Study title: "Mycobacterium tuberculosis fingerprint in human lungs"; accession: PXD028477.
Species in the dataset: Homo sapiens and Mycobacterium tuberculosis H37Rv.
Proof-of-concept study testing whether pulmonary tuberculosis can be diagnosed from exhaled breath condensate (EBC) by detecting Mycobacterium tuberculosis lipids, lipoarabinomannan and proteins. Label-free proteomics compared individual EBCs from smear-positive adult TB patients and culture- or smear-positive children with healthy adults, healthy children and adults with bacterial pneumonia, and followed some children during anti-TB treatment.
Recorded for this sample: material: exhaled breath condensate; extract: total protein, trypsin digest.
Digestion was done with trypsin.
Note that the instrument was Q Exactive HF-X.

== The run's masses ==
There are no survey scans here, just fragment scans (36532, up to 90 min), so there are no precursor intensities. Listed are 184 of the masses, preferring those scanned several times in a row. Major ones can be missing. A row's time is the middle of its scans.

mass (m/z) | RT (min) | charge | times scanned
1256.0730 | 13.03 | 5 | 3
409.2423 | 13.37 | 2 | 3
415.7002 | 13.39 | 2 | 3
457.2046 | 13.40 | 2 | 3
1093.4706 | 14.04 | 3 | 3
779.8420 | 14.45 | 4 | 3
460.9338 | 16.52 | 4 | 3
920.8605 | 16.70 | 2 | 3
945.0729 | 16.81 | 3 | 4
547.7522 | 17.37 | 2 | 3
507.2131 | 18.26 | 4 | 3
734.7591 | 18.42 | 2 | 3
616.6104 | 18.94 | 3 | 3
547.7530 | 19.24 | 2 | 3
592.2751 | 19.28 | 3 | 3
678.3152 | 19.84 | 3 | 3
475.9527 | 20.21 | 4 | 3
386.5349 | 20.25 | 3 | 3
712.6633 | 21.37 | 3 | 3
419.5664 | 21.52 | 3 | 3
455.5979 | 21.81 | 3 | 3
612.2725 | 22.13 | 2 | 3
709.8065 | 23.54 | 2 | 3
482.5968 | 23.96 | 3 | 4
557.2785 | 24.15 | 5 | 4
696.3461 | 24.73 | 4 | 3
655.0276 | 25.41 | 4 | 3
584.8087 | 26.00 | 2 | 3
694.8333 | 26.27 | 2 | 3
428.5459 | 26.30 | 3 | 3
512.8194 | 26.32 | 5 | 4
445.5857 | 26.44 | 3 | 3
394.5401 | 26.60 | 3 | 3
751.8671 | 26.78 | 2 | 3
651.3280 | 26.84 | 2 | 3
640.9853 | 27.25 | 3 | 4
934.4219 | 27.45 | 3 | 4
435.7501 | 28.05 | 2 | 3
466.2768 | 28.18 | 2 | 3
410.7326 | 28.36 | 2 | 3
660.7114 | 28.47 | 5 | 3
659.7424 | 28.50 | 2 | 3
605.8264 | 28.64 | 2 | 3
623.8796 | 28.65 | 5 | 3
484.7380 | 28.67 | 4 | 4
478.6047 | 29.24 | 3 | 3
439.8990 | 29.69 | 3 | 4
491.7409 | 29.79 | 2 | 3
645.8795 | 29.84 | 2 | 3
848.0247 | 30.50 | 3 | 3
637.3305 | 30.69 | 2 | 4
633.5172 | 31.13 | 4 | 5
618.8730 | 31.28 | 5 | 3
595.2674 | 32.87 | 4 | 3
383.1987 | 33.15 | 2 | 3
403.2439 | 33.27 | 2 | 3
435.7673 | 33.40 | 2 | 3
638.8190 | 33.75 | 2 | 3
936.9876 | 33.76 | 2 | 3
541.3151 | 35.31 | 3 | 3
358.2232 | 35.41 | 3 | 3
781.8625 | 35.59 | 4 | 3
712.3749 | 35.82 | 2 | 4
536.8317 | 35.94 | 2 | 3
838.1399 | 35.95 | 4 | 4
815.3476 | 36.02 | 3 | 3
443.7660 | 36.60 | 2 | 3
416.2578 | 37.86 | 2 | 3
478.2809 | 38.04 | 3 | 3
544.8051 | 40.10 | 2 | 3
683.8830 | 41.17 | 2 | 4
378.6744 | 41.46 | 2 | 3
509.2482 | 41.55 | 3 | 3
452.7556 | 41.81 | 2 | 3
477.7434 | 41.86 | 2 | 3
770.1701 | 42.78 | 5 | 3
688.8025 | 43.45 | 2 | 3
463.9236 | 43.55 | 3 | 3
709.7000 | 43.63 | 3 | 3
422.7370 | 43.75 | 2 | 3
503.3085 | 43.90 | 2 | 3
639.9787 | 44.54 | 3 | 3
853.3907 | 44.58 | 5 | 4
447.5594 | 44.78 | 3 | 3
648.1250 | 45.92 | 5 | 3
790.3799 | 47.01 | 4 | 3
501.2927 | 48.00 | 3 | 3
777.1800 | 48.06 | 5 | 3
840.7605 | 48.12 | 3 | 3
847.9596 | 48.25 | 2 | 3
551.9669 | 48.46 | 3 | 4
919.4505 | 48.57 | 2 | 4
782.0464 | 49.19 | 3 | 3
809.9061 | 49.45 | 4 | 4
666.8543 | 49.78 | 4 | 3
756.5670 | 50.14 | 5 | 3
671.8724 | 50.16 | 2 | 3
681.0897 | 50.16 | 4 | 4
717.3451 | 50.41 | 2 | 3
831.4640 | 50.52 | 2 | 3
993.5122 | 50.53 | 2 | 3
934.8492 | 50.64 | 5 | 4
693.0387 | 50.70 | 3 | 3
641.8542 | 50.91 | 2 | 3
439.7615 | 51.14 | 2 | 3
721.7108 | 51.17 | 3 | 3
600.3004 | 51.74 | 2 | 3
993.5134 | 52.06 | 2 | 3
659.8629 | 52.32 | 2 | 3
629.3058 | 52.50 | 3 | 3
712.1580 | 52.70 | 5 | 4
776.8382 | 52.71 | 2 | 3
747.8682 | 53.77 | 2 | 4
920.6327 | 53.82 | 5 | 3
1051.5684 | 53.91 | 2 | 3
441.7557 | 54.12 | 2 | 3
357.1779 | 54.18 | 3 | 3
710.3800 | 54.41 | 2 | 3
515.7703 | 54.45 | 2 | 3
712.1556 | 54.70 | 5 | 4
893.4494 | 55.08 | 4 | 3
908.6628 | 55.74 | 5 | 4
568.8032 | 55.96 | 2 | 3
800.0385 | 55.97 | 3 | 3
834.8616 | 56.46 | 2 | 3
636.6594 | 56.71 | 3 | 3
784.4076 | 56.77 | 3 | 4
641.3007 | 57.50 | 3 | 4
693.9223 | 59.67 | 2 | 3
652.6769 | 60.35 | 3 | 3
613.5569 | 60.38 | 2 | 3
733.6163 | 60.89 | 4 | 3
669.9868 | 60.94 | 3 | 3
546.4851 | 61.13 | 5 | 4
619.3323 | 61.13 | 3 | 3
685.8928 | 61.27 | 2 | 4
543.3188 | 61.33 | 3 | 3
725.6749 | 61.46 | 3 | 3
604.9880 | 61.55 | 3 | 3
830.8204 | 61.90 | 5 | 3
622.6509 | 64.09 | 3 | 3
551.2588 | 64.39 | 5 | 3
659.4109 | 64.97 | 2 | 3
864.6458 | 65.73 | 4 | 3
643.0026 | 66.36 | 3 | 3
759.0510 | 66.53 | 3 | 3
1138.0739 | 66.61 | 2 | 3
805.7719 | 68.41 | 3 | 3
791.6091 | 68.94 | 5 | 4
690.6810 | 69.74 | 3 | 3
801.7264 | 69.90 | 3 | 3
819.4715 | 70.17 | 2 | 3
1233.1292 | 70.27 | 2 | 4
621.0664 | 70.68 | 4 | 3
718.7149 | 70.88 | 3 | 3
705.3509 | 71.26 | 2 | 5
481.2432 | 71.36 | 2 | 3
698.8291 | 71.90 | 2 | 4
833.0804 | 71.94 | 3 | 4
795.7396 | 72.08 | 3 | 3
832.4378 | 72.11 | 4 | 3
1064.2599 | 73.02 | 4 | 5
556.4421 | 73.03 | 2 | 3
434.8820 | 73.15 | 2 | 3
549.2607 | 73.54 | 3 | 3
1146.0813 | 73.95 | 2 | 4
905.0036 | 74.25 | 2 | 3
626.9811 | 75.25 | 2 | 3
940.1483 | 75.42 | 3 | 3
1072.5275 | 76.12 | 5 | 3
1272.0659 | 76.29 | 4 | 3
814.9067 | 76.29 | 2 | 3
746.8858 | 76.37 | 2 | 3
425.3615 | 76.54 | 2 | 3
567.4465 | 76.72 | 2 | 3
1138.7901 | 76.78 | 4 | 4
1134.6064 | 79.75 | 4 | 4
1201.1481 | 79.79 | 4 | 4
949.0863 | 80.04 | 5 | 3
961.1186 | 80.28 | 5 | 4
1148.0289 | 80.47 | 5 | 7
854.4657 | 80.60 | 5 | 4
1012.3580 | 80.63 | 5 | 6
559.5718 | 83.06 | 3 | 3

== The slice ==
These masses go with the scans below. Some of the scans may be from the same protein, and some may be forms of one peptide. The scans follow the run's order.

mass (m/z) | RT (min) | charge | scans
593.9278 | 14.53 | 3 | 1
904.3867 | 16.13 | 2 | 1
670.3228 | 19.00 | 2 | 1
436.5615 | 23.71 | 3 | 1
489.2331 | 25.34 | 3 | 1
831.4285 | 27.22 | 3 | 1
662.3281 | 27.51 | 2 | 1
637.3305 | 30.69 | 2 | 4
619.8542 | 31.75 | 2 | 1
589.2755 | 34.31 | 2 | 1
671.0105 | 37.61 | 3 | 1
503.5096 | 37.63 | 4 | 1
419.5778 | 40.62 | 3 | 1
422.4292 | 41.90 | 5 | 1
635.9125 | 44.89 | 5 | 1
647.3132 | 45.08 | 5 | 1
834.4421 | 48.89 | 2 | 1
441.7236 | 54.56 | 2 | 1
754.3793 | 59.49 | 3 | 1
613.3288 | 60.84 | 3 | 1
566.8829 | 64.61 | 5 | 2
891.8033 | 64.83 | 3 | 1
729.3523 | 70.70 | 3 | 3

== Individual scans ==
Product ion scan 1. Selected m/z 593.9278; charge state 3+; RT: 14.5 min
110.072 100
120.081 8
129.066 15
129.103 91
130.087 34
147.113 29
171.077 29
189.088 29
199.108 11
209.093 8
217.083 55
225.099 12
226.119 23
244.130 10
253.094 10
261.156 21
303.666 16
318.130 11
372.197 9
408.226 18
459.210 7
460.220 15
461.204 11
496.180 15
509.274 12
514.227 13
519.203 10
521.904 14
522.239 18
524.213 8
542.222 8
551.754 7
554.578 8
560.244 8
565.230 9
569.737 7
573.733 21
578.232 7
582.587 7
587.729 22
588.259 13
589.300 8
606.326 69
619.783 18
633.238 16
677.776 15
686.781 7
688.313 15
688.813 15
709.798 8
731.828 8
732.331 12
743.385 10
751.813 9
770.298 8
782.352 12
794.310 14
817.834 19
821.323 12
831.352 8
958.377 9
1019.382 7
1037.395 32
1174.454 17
Fragment annotation:
mz,ion
110.072,immonium H
129.103,y1-H2O
606.326,y5
217.083,b2
130.087,y1-NH3
1037.395,b9
147.113,y1
189.088,a2
587.729,b10²⁺
261.156,y2
619.783,y10²⁺
408.226,y3
522.239,y13³⁺ isotope
1174.454,b10
303.666,y5²⁺
677.776,b12-H2O²⁺
688.813,y11²⁺ isotope
496.180,int(HDQD)
460.220,int(PTFN)
688.313,y11²⁺
521.904,y13³⁺
794.310,b7
514.227,a5
588.259,p-NH3³⁺
732.331,y12²⁺ isotope
225.099,int(SH)
509.274,y4
782.352,y13²⁺
318.130,b3
199.108,int(PT)
519.203,b9²⁺
743.385,y6
253.094,int(HD)
244.130,y2-NH3
372.197,y6²⁺
589.300,y5-NH3
524.213,b5-H2O
120.081,immonium F
560.244,y14³⁺
731.828,y12²⁺
831.352,y14-NH3²⁺
542.222,b5
686.781,b12²⁺
1019.382,b9-H2O
Candidate: TDTSHHDQDHPTFNK
Certainty: 0.99

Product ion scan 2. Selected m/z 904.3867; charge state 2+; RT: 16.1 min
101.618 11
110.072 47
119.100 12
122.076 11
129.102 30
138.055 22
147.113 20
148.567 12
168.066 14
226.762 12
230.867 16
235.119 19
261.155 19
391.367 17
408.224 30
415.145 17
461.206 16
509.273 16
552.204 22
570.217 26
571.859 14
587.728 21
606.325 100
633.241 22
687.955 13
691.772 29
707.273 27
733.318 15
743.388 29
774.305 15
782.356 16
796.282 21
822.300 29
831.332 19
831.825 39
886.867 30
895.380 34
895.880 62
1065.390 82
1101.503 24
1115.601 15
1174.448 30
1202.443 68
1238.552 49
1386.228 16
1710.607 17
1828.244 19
Relative to scan 1, this peptide measures about 28.00 Da heavier. The peaks in common include that scan's y1, y2, y3, y4, y5, y6 and y13²⁺. Moved by the same mass: that scan's b5 to 570.217, b7 to 822.300, b9 to 1065.390, b10 to 1202.443.
Fragment annotation:
mz,ion
606.325,y5
1065.390,b9
1202.443,b10
895.880,p-NH3²⁺
1238.552,y10
110.072,immonium H
895.380,p-H2O²⁺
1174.448,a10
129.102,y1-H2O
408.224,y3
691.772,b12-H2O²⁺
822.300,b7
743.388,y6
707.273,b6
570.217,b5
1101.503,y9
552.204,b5-H2O
147.113,y1
261.155,y2
235.119,int(HP)
831.332,b14²⁺
415.145,b4-H2O
782.356,y13²⁺
509.273,y4
774.305,b13²⁺
Candidate: [Formyl]-TDTSHHDQDHPTFNK
Certainty: 0.90

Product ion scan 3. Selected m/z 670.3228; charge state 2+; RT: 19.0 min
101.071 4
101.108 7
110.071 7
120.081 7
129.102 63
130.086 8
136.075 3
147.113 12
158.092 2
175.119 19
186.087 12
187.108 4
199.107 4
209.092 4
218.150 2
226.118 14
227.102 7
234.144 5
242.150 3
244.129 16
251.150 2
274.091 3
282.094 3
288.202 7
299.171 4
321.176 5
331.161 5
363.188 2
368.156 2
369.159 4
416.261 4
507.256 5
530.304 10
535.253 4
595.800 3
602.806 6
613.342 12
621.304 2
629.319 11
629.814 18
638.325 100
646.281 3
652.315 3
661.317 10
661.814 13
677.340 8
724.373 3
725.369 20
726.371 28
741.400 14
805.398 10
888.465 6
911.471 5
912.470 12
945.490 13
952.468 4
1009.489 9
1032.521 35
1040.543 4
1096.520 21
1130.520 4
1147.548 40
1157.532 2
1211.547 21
Fragment annotation:
mz,ion
638.325,p-CH4SO²⁺
1147.548,y10-CH4SO
1032.521,y9-CH4SO
1211.547,y10
1096.520,y9
175.119,y1
244.129,b2
226.118,b2-H2O
741.400,y6-CH4SO
945.490,y8-CH4SO
661.814,p-NH3²⁺
613.342,y5-CH4SO
805.398,y6
530.304,y4
661.317,p-H2O²⁺
1009.489,y8
677.340,y5
101.108,a1
120.081,immonium F
227.102,b2-NH3
288.202,y2
888.465,y7-CH4SO
331.161,b3
507.256,a5
952.468,y7
416.261,y3
101.071,immonium Q
535.253,b5
646.281,b6-NH3
158.092,y1-NH3
Candidate: KDSGFQM[Oxidation]NQLR
Certainty: 0.99

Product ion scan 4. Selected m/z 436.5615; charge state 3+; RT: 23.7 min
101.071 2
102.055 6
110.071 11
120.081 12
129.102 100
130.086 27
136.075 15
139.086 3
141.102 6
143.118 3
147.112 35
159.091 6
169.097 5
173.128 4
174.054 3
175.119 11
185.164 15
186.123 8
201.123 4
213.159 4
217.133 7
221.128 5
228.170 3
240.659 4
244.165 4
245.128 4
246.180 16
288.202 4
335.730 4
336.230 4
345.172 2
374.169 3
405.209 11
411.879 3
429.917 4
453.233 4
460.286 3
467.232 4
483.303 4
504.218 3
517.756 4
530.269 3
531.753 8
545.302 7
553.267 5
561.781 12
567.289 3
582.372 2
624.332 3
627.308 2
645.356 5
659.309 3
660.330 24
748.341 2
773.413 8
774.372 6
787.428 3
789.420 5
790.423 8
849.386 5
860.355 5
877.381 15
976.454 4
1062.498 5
Fragment annotation:
mz,ion
129.102,y1-H2O
147.112,y1
130.086,y1-NH3
246.180,y2
561.781,y8²⁺
120.081,immonium F
531.753,b8²⁺
186.123,b2
159.091,immonium W
102.055,immonium E
1062.498,b8
169.097,b2-NH3
553.267,y8-NH3²⁺
467.232,b7²⁺
228.170,y2-H2O
530.269,int(ERPF)
374.169,int(PFE)
504.218,int(W[Dioxidation]ER)
345.172,b5²⁺
Candidate: GKW[Dioxidation]ERPFEVK
Certainty: 0.85

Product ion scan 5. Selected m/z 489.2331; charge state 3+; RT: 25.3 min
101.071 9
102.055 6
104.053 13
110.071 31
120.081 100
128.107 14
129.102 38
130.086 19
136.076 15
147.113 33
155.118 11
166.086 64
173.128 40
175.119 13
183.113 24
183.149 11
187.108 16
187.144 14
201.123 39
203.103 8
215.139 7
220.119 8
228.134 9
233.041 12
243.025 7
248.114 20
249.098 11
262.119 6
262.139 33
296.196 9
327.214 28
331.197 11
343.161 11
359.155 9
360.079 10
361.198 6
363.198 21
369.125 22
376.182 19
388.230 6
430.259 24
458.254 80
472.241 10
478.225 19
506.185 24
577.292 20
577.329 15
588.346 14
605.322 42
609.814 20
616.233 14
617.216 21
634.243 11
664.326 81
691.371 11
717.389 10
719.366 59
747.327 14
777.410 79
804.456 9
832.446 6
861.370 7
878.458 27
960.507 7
Fragment annotation:
mz,ion
120.081,immonium F
458.254,b4
719.366,b6
605.322,b5
129.102,y1-H2O
147.113,y1
110.071,immonium H
327.214,b3
506.185,y3
430.259,a4
369.125,y2
617.216,y4-NH3
130.086,y1-NH3
577.329,a5
747.327,y5
616.233,y4-H2O
104.053,immonium M
634.243,y4
691.371,a6
472.241,b8-NH3²⁺
101.071,immonium Q
804.456,a7
960.507,b8
861.370,y6
832.446,b7
Candidate: RLGMFNIQHC[Cysteinyl]K
Certainty: 0.90

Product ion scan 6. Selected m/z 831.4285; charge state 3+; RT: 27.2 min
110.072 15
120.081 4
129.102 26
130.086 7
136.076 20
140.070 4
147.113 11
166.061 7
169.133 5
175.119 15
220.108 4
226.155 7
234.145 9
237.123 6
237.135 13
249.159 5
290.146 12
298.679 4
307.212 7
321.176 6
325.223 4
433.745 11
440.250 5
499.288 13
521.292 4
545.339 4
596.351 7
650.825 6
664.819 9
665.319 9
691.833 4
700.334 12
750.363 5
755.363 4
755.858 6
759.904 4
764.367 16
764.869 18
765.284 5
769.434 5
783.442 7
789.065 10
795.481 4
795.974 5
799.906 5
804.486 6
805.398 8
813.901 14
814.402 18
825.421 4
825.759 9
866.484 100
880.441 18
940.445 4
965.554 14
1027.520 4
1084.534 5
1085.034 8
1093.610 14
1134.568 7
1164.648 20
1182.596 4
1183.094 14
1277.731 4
Fragment annotation:
mz,ion
866.484,y8
1164.648,y11
136.076,immonium Y
764.869,b13²⁺ isotope
814.402,b14²⁺ isotope
764.367,b13²⁺
175.119,y1
110.072,immonium H
965.554,y9
1093.610,y10
813.901,b14²⁺
700.334,b12²⁺
433.745,y8²⁺
665.319,b11²⁺ isotope
664.819,b11²⁺
825.759,p-NH3³⁺
1085.034,y19²⁺ isotope
307.212,b3-H2O
226.155,b2
755.858,b13-NH3²⁺
769.434,y7
1084.534,y19²⁺
440.250,b4
545.339,y5
825.421,p-H2O³⁺
1182.596,y21²⁺
325.223,b3
1277.731,y12
755.363,b13-H2O²⁺
Candidate: KPVDEYKDCHLAQVPSHTVVAR
Certainty: 0.99

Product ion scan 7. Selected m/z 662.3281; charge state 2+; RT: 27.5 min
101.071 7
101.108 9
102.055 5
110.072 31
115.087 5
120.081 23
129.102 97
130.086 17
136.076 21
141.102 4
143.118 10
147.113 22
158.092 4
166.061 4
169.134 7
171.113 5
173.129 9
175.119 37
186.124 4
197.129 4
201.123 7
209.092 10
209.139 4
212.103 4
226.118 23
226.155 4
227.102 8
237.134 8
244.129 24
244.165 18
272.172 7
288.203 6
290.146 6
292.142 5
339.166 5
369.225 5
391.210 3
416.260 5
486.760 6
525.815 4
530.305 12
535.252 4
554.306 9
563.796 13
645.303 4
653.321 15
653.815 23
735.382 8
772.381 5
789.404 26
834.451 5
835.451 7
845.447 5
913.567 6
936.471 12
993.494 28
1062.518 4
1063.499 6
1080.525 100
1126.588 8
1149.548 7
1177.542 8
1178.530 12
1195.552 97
Relative to scan 3, the neutral mass is about 15.99 Da lighter. Recurring here: scan 3's b2, b5, y1, y2, y3 and y4. Moved by the same mass: that scan's y6 to 789.404, y7 to 936.471, y8 to 993.494, y9 to 1080.525, y10 to 1195.552.
Fragment annotation:
mz,ion
1080.525,y9
1195.552,y10
175.119,y1
993.494,y8
789.404,y6
244.129,b2
653.815,p-NH3²⁺
120.081,immonium F
226.118,b2-H2O
653.321,p-H2O²⁺
1178.530,y10-NH3
936.471,y7
530.305,y4
101.108,a1
227.102,b2-NH3
1177.542,y10-H2O
101.071,immonium Q
288.203,y2
1063.499,y9-NH3
416.260,y3
772.381,y6-NH3
535.252,b5
158.092,y1-NH3
645.303,b6-H2O
1062.518,y9-H2O
Candidate: KDSGFQMNQLR
Certainty: 0.99

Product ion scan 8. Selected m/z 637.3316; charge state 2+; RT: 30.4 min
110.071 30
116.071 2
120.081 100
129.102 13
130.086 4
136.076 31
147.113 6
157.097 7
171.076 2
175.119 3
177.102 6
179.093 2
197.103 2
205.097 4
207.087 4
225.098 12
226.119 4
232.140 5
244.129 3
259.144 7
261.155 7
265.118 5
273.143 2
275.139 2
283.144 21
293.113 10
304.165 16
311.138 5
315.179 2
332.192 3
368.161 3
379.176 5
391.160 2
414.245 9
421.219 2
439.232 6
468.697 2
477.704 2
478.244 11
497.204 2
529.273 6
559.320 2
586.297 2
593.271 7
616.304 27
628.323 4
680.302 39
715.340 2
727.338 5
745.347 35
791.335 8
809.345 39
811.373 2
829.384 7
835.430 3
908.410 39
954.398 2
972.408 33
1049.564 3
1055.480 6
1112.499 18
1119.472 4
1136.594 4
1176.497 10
Fragment annotation:
mz,ion
120.081,immonium F
110.071,immonium H
129.102,y1-H2O
225.098,b2
261.155,y2
829.384,b7
439.232,b4
147.113,y1
207.087,b2-H2O
1136.594,y10
628.323,p-H2O²⁺
130.086,y1-NH3
332.192,y3
835.430,y7
244.129,y2-NH3
1049.564,y9
715.340,b6
197.103,a2
391.160,int(FEN)
811.373,b7-H2O
586.297,b5
421.219,b4-H2O
559.320,y5
Candidate: HSTIFENLANK
Certainty: 0.99
Probably mixed in: VGFYESDVM[Oxidation]GR (2+), giving b2 157.097, y1 175.119, y2 232.140, b3 304.165, y3 379.176, y4 478.244, y5 593.271, y6 680.302, y7 809.345, y8 972.408, y9 1119.472, y10 1176.497

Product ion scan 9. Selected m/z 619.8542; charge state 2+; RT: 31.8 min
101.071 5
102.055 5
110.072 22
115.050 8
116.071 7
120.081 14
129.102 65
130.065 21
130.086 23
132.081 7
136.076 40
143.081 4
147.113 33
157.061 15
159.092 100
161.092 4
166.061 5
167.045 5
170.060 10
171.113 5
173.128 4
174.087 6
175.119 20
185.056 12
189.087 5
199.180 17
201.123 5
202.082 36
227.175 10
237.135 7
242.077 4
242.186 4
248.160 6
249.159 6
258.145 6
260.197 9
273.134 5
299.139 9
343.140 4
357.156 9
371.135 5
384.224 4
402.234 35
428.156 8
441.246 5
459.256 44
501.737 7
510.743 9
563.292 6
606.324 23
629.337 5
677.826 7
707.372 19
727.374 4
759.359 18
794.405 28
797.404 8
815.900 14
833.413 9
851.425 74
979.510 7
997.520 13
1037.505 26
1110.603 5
Fragment annotation: -
Candidate: unknown

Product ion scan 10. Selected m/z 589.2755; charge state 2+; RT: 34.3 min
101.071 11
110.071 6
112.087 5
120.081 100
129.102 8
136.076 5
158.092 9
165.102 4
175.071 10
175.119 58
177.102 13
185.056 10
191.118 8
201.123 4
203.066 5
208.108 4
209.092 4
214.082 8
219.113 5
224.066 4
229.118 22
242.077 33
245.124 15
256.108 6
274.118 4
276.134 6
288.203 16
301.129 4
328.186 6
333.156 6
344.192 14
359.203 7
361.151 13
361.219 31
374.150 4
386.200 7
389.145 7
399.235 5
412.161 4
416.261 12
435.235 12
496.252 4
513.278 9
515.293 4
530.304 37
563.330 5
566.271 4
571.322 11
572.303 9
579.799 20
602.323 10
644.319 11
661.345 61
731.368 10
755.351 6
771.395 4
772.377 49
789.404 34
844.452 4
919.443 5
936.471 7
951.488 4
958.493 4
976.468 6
Relative to scan 7, this peptide measures about 146.11 Da lighter. The peaks in common include that scan's y1, y2, y3, y4, y6 and y7. Moved by the same mass: that scan's b5 to 389.145 (b4 here).
Fragment annotation:
mz,ion
120.081,immonium F
661.345,y5
175.119,y1
772.377,y6-NH3
530.304,y4
789.404,y6
242.077,b3
288.203,y2
361.151,a4
416.261,y3
101.071,immonium Q
644.319,y5-NH3
185.056,b2
513.278,y4-NH3
158.092,y1-NH3
214.082,a3
389.145,b4
936.471,y7
276.134,int(FQ)
976.468,y8-NH3
333.156,int(GFQ)
399.235,y3-NH3
112.087,immonium R-NH3
919.443,y7-NH3
374.150,int(QMN)
224.066,b3-H2O
Candidate: D[Dehydrated]SGFQMNQLR
Certainty: 0.50
Other contenders: DS[Dehydrated]GFQMNQLR 0.35
Localization is not certain.

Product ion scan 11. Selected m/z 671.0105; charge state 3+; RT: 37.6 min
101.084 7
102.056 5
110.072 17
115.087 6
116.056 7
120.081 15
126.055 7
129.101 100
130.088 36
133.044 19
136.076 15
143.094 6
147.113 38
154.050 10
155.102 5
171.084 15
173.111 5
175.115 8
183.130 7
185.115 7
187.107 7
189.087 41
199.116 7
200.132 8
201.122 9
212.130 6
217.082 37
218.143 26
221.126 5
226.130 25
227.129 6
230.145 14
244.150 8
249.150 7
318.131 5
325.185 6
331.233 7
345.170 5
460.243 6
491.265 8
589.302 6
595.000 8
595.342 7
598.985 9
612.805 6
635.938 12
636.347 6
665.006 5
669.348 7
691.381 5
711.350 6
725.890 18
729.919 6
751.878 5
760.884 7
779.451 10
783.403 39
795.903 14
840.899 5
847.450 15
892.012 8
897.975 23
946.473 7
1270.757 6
Fragment annotation:
mz,ion
129.101,y1-H2O
189.087,a2
783.403,y13²⁺
147.113,y1
217.082,b2
130.088,y1-NH3
897.975,y15²⁺
133.044,immonium C(cam)
725.890,y12²⁺
847.450,y14²⁺
120.081,immonium F
201.122,y2-NH3
598.985,y15³⁺
491.265,y4
669.348,y11²⁺
760.884,b13²⁺
331.233,y3
711.350,b12²⁺
612.805,y10²⁺
840.899,b14²⁺
691.381,y6
102.056,immonium E
665.006,p-H2O³⁺
318.131,b3
751.878,b13-H2O²⁺
Candidate: SETKDLLFRDDTVC[Carbamidomethyl]LAK
Certainty: 0.99

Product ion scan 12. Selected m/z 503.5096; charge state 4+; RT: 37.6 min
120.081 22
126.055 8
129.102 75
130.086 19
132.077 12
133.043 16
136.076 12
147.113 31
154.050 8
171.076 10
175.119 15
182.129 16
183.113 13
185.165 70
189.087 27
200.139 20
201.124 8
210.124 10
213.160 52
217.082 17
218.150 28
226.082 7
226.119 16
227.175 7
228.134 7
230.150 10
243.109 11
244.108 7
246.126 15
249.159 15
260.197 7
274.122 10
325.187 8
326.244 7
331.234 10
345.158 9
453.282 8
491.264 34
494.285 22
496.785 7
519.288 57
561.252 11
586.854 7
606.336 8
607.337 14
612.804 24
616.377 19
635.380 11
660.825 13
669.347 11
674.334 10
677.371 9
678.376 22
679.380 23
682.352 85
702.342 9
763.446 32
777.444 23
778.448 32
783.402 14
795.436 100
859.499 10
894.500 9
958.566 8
The same neutral mass as scan 11, at another charge and at about the same time. Recurring here: scan 11's b2, y1, y3, y4, y10²⁺, y11²⁺ and y13²⁺.
Fragment annotation:
mz,ion
129.102,y1-H2O
491.264,y4
147.113,y1
218.150,y2
189.087,a2
612.804,y10²⁺
120.081,immonium F
200.139,y2-H2O
130.086,y1-NH3
217.082,b2
133.043,immonium C(cam)
783.402,y13²⁺
660.825,b11²⁺
669.347,y11²⁺
561.252,b5
331.234,y3
674.334,b6
702.342,b12-H2O²⁺
345.158,int(C[Carbamidomethyl]LA)
201.124,y2-NH3
Candidate: SETKDLLFRDDTVC[Carbamidomethyl]LAK
Certainty: 0.99

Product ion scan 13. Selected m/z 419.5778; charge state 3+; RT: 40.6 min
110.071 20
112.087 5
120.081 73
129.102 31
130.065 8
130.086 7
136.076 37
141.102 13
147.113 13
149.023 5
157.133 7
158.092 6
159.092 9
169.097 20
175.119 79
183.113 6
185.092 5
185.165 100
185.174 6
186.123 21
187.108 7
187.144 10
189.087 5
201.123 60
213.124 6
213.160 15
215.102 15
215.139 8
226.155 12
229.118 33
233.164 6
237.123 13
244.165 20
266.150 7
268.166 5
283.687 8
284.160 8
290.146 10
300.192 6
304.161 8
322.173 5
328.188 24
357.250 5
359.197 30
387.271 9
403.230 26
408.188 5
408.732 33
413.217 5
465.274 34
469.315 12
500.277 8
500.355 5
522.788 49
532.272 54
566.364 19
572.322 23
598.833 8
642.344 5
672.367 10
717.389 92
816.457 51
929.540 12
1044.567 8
Fragment annotation:
mz,ion
185.165,a2
717.389,y5
175.119,y1
201.123,int(DL-CO)
532.272,y4
816.457,y6
522.788,y8²⁺
465.274,y7²⁺
229.118,int(DL)
408.732,y6²⁺
359.197,y5²⁺
403.230,y3
328.188,b3
572.322,y9²⁺
213.160,b2
215.102,int(VD)
929.540,y7
290.146,y2
1044.567,y8
187.108,int(VD-CO)
158.092,y1-NH3
300.192,a3
112.087,immonium R-NH3
Candidate: IVDLVK[Carbamidomethyl]ELDR
Certainty: 0.90

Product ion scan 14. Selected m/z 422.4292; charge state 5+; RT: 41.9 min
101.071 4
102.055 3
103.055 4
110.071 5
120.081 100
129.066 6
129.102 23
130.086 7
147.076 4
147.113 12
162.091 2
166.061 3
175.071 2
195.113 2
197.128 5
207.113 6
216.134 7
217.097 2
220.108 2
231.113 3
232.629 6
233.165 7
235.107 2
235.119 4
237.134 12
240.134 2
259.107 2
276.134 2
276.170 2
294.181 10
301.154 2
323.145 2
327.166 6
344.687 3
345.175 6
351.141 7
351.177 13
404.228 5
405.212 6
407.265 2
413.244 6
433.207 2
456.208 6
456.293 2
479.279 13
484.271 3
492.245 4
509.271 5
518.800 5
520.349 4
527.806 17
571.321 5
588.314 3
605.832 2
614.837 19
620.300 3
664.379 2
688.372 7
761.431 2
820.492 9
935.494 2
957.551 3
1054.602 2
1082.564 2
Fragment annotation:
mz,ion
120.081,immonium F
129.102,y1-H2O
614.837,y11²⁺
527.806,y9²⁺
479.279,y8²⁺
147.113,y1
294.181,y2
820.492,y7
130.086,y1-NH3
688.372,y12²⁺
216.134,b2
345.175,b3
327.166,b3-H2O
405.212,int(KEF)
207.113,int(FS-CO)
571.321,y10²⁺
110.071,immonium H
518.800,y9-H2O²⁺
492.245,b4
235.119,int(PH)
147.076,int(SS-CO)
101.071,immonium Q
520.349,y4
957.551,y8
102.055,immonium E
620.300,b5
235.107,int(FS)
175.071,int(SS)
605.832,y11-H2O²⁺
217.097,int(FS-H2O)
276.170,y2-H2O
407.265,y3
276.134,int(FQ)
1054.602,y9
Candidate: SKEFQLFSSPHGKDLLFK
Certainty: 0.99

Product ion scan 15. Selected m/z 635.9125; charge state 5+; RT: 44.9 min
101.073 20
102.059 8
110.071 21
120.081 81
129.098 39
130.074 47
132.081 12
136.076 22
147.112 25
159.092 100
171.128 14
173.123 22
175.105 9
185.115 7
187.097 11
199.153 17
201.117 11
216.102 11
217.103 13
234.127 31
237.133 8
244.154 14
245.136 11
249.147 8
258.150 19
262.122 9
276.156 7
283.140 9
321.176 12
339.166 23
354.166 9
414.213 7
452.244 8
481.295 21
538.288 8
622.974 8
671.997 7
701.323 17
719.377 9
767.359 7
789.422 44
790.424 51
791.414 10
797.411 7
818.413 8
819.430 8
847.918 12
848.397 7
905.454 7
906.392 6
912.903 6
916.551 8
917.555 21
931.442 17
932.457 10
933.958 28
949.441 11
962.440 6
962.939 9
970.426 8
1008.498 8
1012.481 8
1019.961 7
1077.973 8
Fragment annotation:
mz,ion
120.081,immonium F
933.958,y16²⁺
147.112,y1
136.076,immonium Y
110.071,immonium H
701.323,b6
949.441,b8
622.974,y16³⁺
1008.498,y8
538.288,y4
414.213,b3
848.397,b7
276.156,y2
797.411,y13²⁺
905.454,y15²⁺
767.359,y6
671.997,y17³⁺
Candidate: LYHSEAFTVNFGDTEEAKKQINDYVEK
Certainty: 0.99

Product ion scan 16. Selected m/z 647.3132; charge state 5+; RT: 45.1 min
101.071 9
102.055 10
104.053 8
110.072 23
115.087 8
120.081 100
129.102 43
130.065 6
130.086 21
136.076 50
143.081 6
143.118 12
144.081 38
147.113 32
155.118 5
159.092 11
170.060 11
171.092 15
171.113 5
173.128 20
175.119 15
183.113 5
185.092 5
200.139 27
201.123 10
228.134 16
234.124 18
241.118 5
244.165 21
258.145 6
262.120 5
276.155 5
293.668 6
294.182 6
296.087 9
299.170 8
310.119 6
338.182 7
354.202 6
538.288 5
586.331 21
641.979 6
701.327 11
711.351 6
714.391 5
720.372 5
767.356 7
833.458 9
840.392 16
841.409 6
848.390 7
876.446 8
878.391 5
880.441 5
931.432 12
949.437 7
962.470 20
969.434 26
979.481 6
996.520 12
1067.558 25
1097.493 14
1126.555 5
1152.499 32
Fragment annotation:
mz,ion
120.081,immonium F
136.076,immonium Y
129.102,y1-H2O
147.113,y1
110.072,immonium H
130.086,y1-NH3
962.470,y16²⁺
931.432,b8-H2O
701.327,b6
102.055,immonium E
101.071,immonium Q
876.446,y14²⁺
848.390,b7
949.437,b8
767.356,y6
258.145,y2-H2O
641.979,y16³⁺
538.288,y4
880.441,y7
276.155,y2
Candidate: LYHSEAFTVNFGDTEEAKK[Carbamidomethyl]QINDYVEK
Certainty: 0.15
Other contenders: LYHSEAFTVNFGDTEEAK[Carbamidomethyl]KQINDYVEK 0.15
Localization is not certain.

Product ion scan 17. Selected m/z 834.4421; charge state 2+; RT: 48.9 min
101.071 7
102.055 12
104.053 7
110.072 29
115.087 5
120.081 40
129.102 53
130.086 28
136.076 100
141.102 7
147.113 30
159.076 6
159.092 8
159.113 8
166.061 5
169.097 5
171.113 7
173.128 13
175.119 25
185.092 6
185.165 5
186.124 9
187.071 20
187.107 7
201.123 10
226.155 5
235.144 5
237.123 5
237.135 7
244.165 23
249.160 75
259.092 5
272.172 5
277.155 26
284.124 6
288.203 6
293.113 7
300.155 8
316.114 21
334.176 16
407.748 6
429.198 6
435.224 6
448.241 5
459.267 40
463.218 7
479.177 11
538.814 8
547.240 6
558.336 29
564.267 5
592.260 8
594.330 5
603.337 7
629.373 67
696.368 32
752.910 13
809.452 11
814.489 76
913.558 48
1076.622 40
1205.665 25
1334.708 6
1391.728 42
Fragment annotation:
mz,ion
136.076,immonium Y
814.489,y7
249.160,a2
629.373,y6
913.558,y8
1391.728,y12
459.267,y4
1076.622,y9
696.368,y12²⁺
558.336,y5
277.155,b2
1205.665,y10
175.119,y1
316.114,int(GEE)
187.071,int(GE)
334.176,b3
752.910,y13²⁺
102.055,immonium E
479.177,int(GEEY)
592.260,b5
300.155,int(LGE)
538.814,y9²⁺
293.113,int(EY)
603.337,y10²⁺
171.113,int(LG)
463.218,b4
429.198,int(LGEE)
1334.708,y11
159.076,int(GE-CO)
407.748,y7²⁺
288.203,y2
435.224,a4
564.267,a5
594.330,y10-H2O²⁺
259.092,int(EE)
Candidate: YLGEEYVK[Carbamidomethyl]AVGNLR
Certainty: 0.90

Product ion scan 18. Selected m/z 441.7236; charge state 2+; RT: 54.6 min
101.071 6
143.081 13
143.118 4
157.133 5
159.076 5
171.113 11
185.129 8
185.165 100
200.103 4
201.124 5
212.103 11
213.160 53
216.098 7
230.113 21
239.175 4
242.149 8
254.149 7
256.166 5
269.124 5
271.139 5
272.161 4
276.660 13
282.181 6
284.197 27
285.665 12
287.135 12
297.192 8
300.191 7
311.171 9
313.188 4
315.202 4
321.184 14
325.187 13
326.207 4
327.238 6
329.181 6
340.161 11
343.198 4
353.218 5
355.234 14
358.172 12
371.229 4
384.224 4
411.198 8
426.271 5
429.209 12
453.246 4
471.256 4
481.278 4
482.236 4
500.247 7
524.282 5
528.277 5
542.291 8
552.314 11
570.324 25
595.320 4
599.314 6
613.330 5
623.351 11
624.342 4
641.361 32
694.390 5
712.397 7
Fragment annotation: -
Candidate: unknown

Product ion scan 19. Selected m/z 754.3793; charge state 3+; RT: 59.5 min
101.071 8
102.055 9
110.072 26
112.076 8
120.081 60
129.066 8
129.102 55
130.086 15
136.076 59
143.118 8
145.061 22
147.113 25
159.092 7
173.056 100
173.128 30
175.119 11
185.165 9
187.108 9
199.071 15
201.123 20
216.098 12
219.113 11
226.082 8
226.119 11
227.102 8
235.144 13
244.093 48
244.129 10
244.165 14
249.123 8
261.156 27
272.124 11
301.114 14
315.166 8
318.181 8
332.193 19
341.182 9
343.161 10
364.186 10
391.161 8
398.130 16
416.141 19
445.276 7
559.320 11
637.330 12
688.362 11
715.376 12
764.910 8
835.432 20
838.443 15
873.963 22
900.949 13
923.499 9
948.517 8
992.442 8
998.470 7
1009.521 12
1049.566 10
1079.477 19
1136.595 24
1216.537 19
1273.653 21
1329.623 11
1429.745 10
Compared with scan 8, the neutral mass is about 987.47 Da heavier. Recurring here: scan 8's y1, y2, y3, y5, y7, y9 and y10.
Fragment annotation:
mz,ion
173.056,b2
120.081,immonium F
129.102,y1-H2O
244.093,b3
261.156,y2
110.072,immonium H
147.113,y1
1136.595,y10
145.061,a2
873.963,y15²⁺
1273.653,y11
835.432,y7
416.141,b5
332.193,y3
398.130,b5-H2O
130.086,y1-NH3
838.443,y14²⁺
301.114,b4
1009.521,y18²⁺
216.098,a3
637.330,y11²⁺
715.376,y12²⁺
688.362,y6
272.124,int(GDV)
219.113,int(AF)
559.320,y5
1049.566,y9
244.129,y2-NH3
1429.745,y12
343.161,int(AGDV)
923.499,y16²⁺
102.055,immonium E
391.161,int(FEN)
101.071,int(GA-CO)
129.066,int(GA)
318.181,int(VAF)
226.082,b3-H2O
948.517,y8
315.166,y3-NH3
764.910,y13²⁺
445.276,y4
Candidate: DGAGDVAFVK[Formyl]HSTIFENLANK
Certainty: 0.90

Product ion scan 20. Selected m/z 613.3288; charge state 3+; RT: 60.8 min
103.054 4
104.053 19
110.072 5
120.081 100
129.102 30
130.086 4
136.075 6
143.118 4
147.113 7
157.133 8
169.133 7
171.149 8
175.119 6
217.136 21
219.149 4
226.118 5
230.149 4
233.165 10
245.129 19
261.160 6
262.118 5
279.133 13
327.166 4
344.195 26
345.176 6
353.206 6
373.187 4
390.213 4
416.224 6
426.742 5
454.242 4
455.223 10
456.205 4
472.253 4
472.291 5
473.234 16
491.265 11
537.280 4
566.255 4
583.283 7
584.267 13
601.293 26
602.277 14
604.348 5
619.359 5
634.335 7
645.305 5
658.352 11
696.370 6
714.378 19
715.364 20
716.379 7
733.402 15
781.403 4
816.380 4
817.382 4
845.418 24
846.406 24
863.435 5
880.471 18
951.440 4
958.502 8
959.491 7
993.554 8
Fragment annotation:
mz,ion
120.081,immonium F
129.102,y1-H2O
344.195,y3
601.293,y5
845.418,y7
245.129,int(PF)
714.378,y6
104.053,immonium M
880.471,b7
733.402,b6
584.267,y5-NH3
491.265,int(PFVF)
455.223,y4-NH3
233.165,int(FL-CO)
993.554,b8
958.502,y8
716.379,b6-NH3
147.113,y1
583.283,y5-H2O
634.335,b5
261.160,int(FL)
696.370,y6-H2O
262.118,b2
604.348,int(PFVFL)
472.291,int(KPFV)
130.086,y1-NH3
230.149,y2
472.253,y4
373.187,b3-NH3
327.166,y3-NH3
454.242,y4-H2O
390.213,b3
Candidate: FNKPFVFLMIEQNT[Dehydrated]K
Certainty: 0.90

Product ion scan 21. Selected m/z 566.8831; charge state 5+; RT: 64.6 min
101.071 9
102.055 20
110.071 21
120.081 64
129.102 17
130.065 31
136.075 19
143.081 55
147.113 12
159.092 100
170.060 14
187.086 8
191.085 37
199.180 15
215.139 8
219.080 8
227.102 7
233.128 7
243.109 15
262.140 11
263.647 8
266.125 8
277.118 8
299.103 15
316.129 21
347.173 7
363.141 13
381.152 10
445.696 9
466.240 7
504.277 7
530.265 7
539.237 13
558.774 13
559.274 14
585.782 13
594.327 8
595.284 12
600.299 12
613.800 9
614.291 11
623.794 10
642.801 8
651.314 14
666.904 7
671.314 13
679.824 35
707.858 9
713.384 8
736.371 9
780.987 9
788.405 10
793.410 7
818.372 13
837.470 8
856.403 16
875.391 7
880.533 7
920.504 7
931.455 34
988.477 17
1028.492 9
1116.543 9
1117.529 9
Fragment annotation:
mz,ion
159.092,immonium W
120.081,immonium F
191.085,a2
679.824,y11²⁺
931.455,b9
110.071,immonium H
316.129,int(WE)
102.055,immonium E
129.102,y1-H2O
243.109,int(NQ)
559.274,b10²⁺
818.372,b8
558.774,y9²⁺
671.314,y11-NH3²⁺
147.113,y1
614.291,y10-NH3²⁺
262.140,y2
623.794,b11²⁺
788.405,y6
736.371,y12²⁺
1117.529,b10
1116.543,y9
1028.492,y8-NH3
613.800,y10-H2O²⁺
101.071,immonium Q
219.080,b2
504.277,y4
Candidate: SMGGKEDLIWELLNQAQEHFGK[Carbamidomethyl]DK
Certainty: 0.45
Other contenders: SMGGKEDLIWELLNQAQEH[Carbamidomethyl]FGKDK 0.30
Localization is not certain.

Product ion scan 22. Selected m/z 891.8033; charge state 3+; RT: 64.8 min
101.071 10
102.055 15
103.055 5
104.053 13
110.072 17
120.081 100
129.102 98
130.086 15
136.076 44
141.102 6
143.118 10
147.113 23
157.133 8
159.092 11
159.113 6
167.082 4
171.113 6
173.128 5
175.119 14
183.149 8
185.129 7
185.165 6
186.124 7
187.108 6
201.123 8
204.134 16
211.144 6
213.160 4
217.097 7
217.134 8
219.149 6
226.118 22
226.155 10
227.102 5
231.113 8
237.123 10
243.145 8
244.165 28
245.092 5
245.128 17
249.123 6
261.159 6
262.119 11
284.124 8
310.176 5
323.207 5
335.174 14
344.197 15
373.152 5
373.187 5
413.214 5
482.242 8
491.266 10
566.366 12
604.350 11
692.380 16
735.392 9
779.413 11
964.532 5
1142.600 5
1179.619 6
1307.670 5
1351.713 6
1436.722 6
Against scan 20, this peptide measures about 835.42 Da heavier. Recurring here: that scan's b2 and y1. Moved by the same mass: scan 20's y3 to 1179.619 (y10 here), y4 to 1307.670 (y11 here), y5 to 1436.722 (y12 here).
Fragment annotation:
mz,ion
120.081,immonium F
129.102,y1-H2O
147.113,y1
692.380,y6
204.134,y2
344.197,int(PFV)
102.055,immonium E
130.086,y1-NH3
335.174,y3
104.053,immonium M
779.413,y7
262.119,b2
604.350,int(PFVFL)
491.266,int(PFVF)
101.071,immonium Q
735.392,int(PFVFLM)
482.242,y4
186.124,y2-H2O
1179.619,y10
1436.722,y12
187.108,y2-NH3
1307.670,y11
373.187,b3-NH3
245.092,b2-NH3
964.532,y8
1142.600,y19²⁺
Candidate: FNKPFVFLMIEQNTK[Carbamidomethyl]SPLFMGK
Certainty: 0.90

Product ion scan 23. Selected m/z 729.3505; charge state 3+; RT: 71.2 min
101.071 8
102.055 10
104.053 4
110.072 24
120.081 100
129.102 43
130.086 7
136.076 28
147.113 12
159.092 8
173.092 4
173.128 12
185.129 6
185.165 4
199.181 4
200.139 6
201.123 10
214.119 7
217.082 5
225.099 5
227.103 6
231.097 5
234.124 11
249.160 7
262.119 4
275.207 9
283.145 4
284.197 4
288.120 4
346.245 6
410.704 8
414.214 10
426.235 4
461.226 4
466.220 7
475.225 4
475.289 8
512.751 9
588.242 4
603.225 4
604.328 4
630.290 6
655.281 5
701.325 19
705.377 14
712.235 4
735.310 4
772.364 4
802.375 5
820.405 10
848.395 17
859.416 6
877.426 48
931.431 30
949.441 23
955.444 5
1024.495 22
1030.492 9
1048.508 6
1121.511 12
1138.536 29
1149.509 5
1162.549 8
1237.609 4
Compared with scan 15, this peptide measures about 989.50 Da lighter. The peaks in common include that scan's b3, b6, b7, b8 and y1. Moved by the same mass, divided by the ion's charge: scan 15's y15²⁺ to 410.704 (y7²⁺ here).
Fragment annotation:
mz,ion
120.081,immonium F
877.426,y8
129.102,y1-H2O
931.431,b8-H2O
1138.536,y10
136.076,immonium Y
110.072,immonium H
949.441,b8
1024.495,y9
701.325,b6
848.395,b7
705.377,y6
1121.511,y10-NH3
173.128,int(TV-CO)
147.113,y1
234.124,int(NF-CO)
201.123,int(TV)
820.405,y7
414.214,b3
102.055,immonium E
512.751,y9²⁺
275.207,y2
1030.492,b9-H2O
410.704,y7²⁺
475.289,y4
1162.549,b10
130.086,y1-NH3
249.160,a2
466.220,b8-H2O²⁺
214.119,int(VN)
1048.508,b9
346.245,y3
630.290,b5
859.416,y8-H2O
200.139,int(AK)
231.097,int(TE)
225.099,int(HS)
217.082,int(SE)
955.444,y17²⁺
262.119,int(NF)
1237.609,y11
604.328,y5
475.225,b8²⁺
288.120,int(SEA)
Candidate: LYHSEAFTVNFGDTEEAKK
Certainty: 0.99

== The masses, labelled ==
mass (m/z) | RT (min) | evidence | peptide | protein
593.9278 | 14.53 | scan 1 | TDTSHHDQDHPTFNK | SERPINA1
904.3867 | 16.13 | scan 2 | [Formyl]-TDTSHHDQDHPTFNK | SERPINA1
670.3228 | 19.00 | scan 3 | KDSGFQM[Oxidation]NQLR | TF
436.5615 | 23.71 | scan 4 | GKW[Dioxidation]ERPFEVK | SERPINA1
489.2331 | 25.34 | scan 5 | RLGMFNIQHC[Cysteinyl]K | SERPINA1
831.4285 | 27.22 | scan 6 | KPVDEYKDCHLAQVPSHTVVAR | TF
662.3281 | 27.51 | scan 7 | KDSGFQMNQLR | TF
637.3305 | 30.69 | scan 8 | HSTIFENLANK | TF
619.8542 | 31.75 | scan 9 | unlabelled | -
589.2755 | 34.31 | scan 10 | D[Dehydrated]SGFQMNQLR (site uncertain) | TF
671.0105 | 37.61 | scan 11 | SETKDLLFRDDTVC[Carbamidomethyl]LAK | TF
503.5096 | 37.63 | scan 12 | SETKDLLFRDDTVC[Carbamidomethyl]LAK | TF
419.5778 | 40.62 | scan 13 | IVDLVK[Carbamidomethyl]ELDR | SERPINA1
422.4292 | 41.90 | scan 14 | SKEFQLFSSPHGKDLLFK | TF
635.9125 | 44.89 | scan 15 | LYHSEAFTVNFGDTEEAKKQINDYVEK | SERPINA1
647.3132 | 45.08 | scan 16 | LYHSEAFTVNFGDTEEAKK[Carbamidomethyl]QINDYVEK (only a guess) | SERPINA1, if the peptide is right
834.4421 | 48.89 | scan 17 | YLGEEYVK[Carbamidomethyl]AVGNLR | TF
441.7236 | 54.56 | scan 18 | unlabelled | -
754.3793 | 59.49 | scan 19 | DGAGDVAFVK[Formyl]HSTIFENLANK | TF
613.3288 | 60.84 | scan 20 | FNKPFVFLMIEQNT[Dehydrated]K | SERPINA1
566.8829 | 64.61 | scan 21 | SMGGKEDLIWELLNQAQEHFGK[Carbamidomethyl]DK (only a guess) | TF, if the peptide is right
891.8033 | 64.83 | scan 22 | FNKPFVFLMIEQNTK[Carbamidomethyl]SPLFMGK | SERPINA1
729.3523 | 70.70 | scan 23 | LYHSEAFTVNFGDTEEAKK | SERPINA1

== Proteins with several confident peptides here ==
- Scans 1, 2, 4, 5, 13, 15, 20, 22 and 23: 8 peptides of Alpha-1-antitrypsin (SERPINA1, P01009). These scans cover residues 35-49, 161-187, 193-202, 216-225, 247-257 and 390-411 of its 418 residues. Scan 16 may belong here too.
- Scans 3, 6, 7, 8, 10, 11, 12, 14, 17 and 19: 8 peptides of Serotransferrin (TF, P02787). These scans cover residues 122-132, 216-236, 252-273, 298-315, 643-659 and 669-682 of its 698 residues. Scan 21 may belong here too.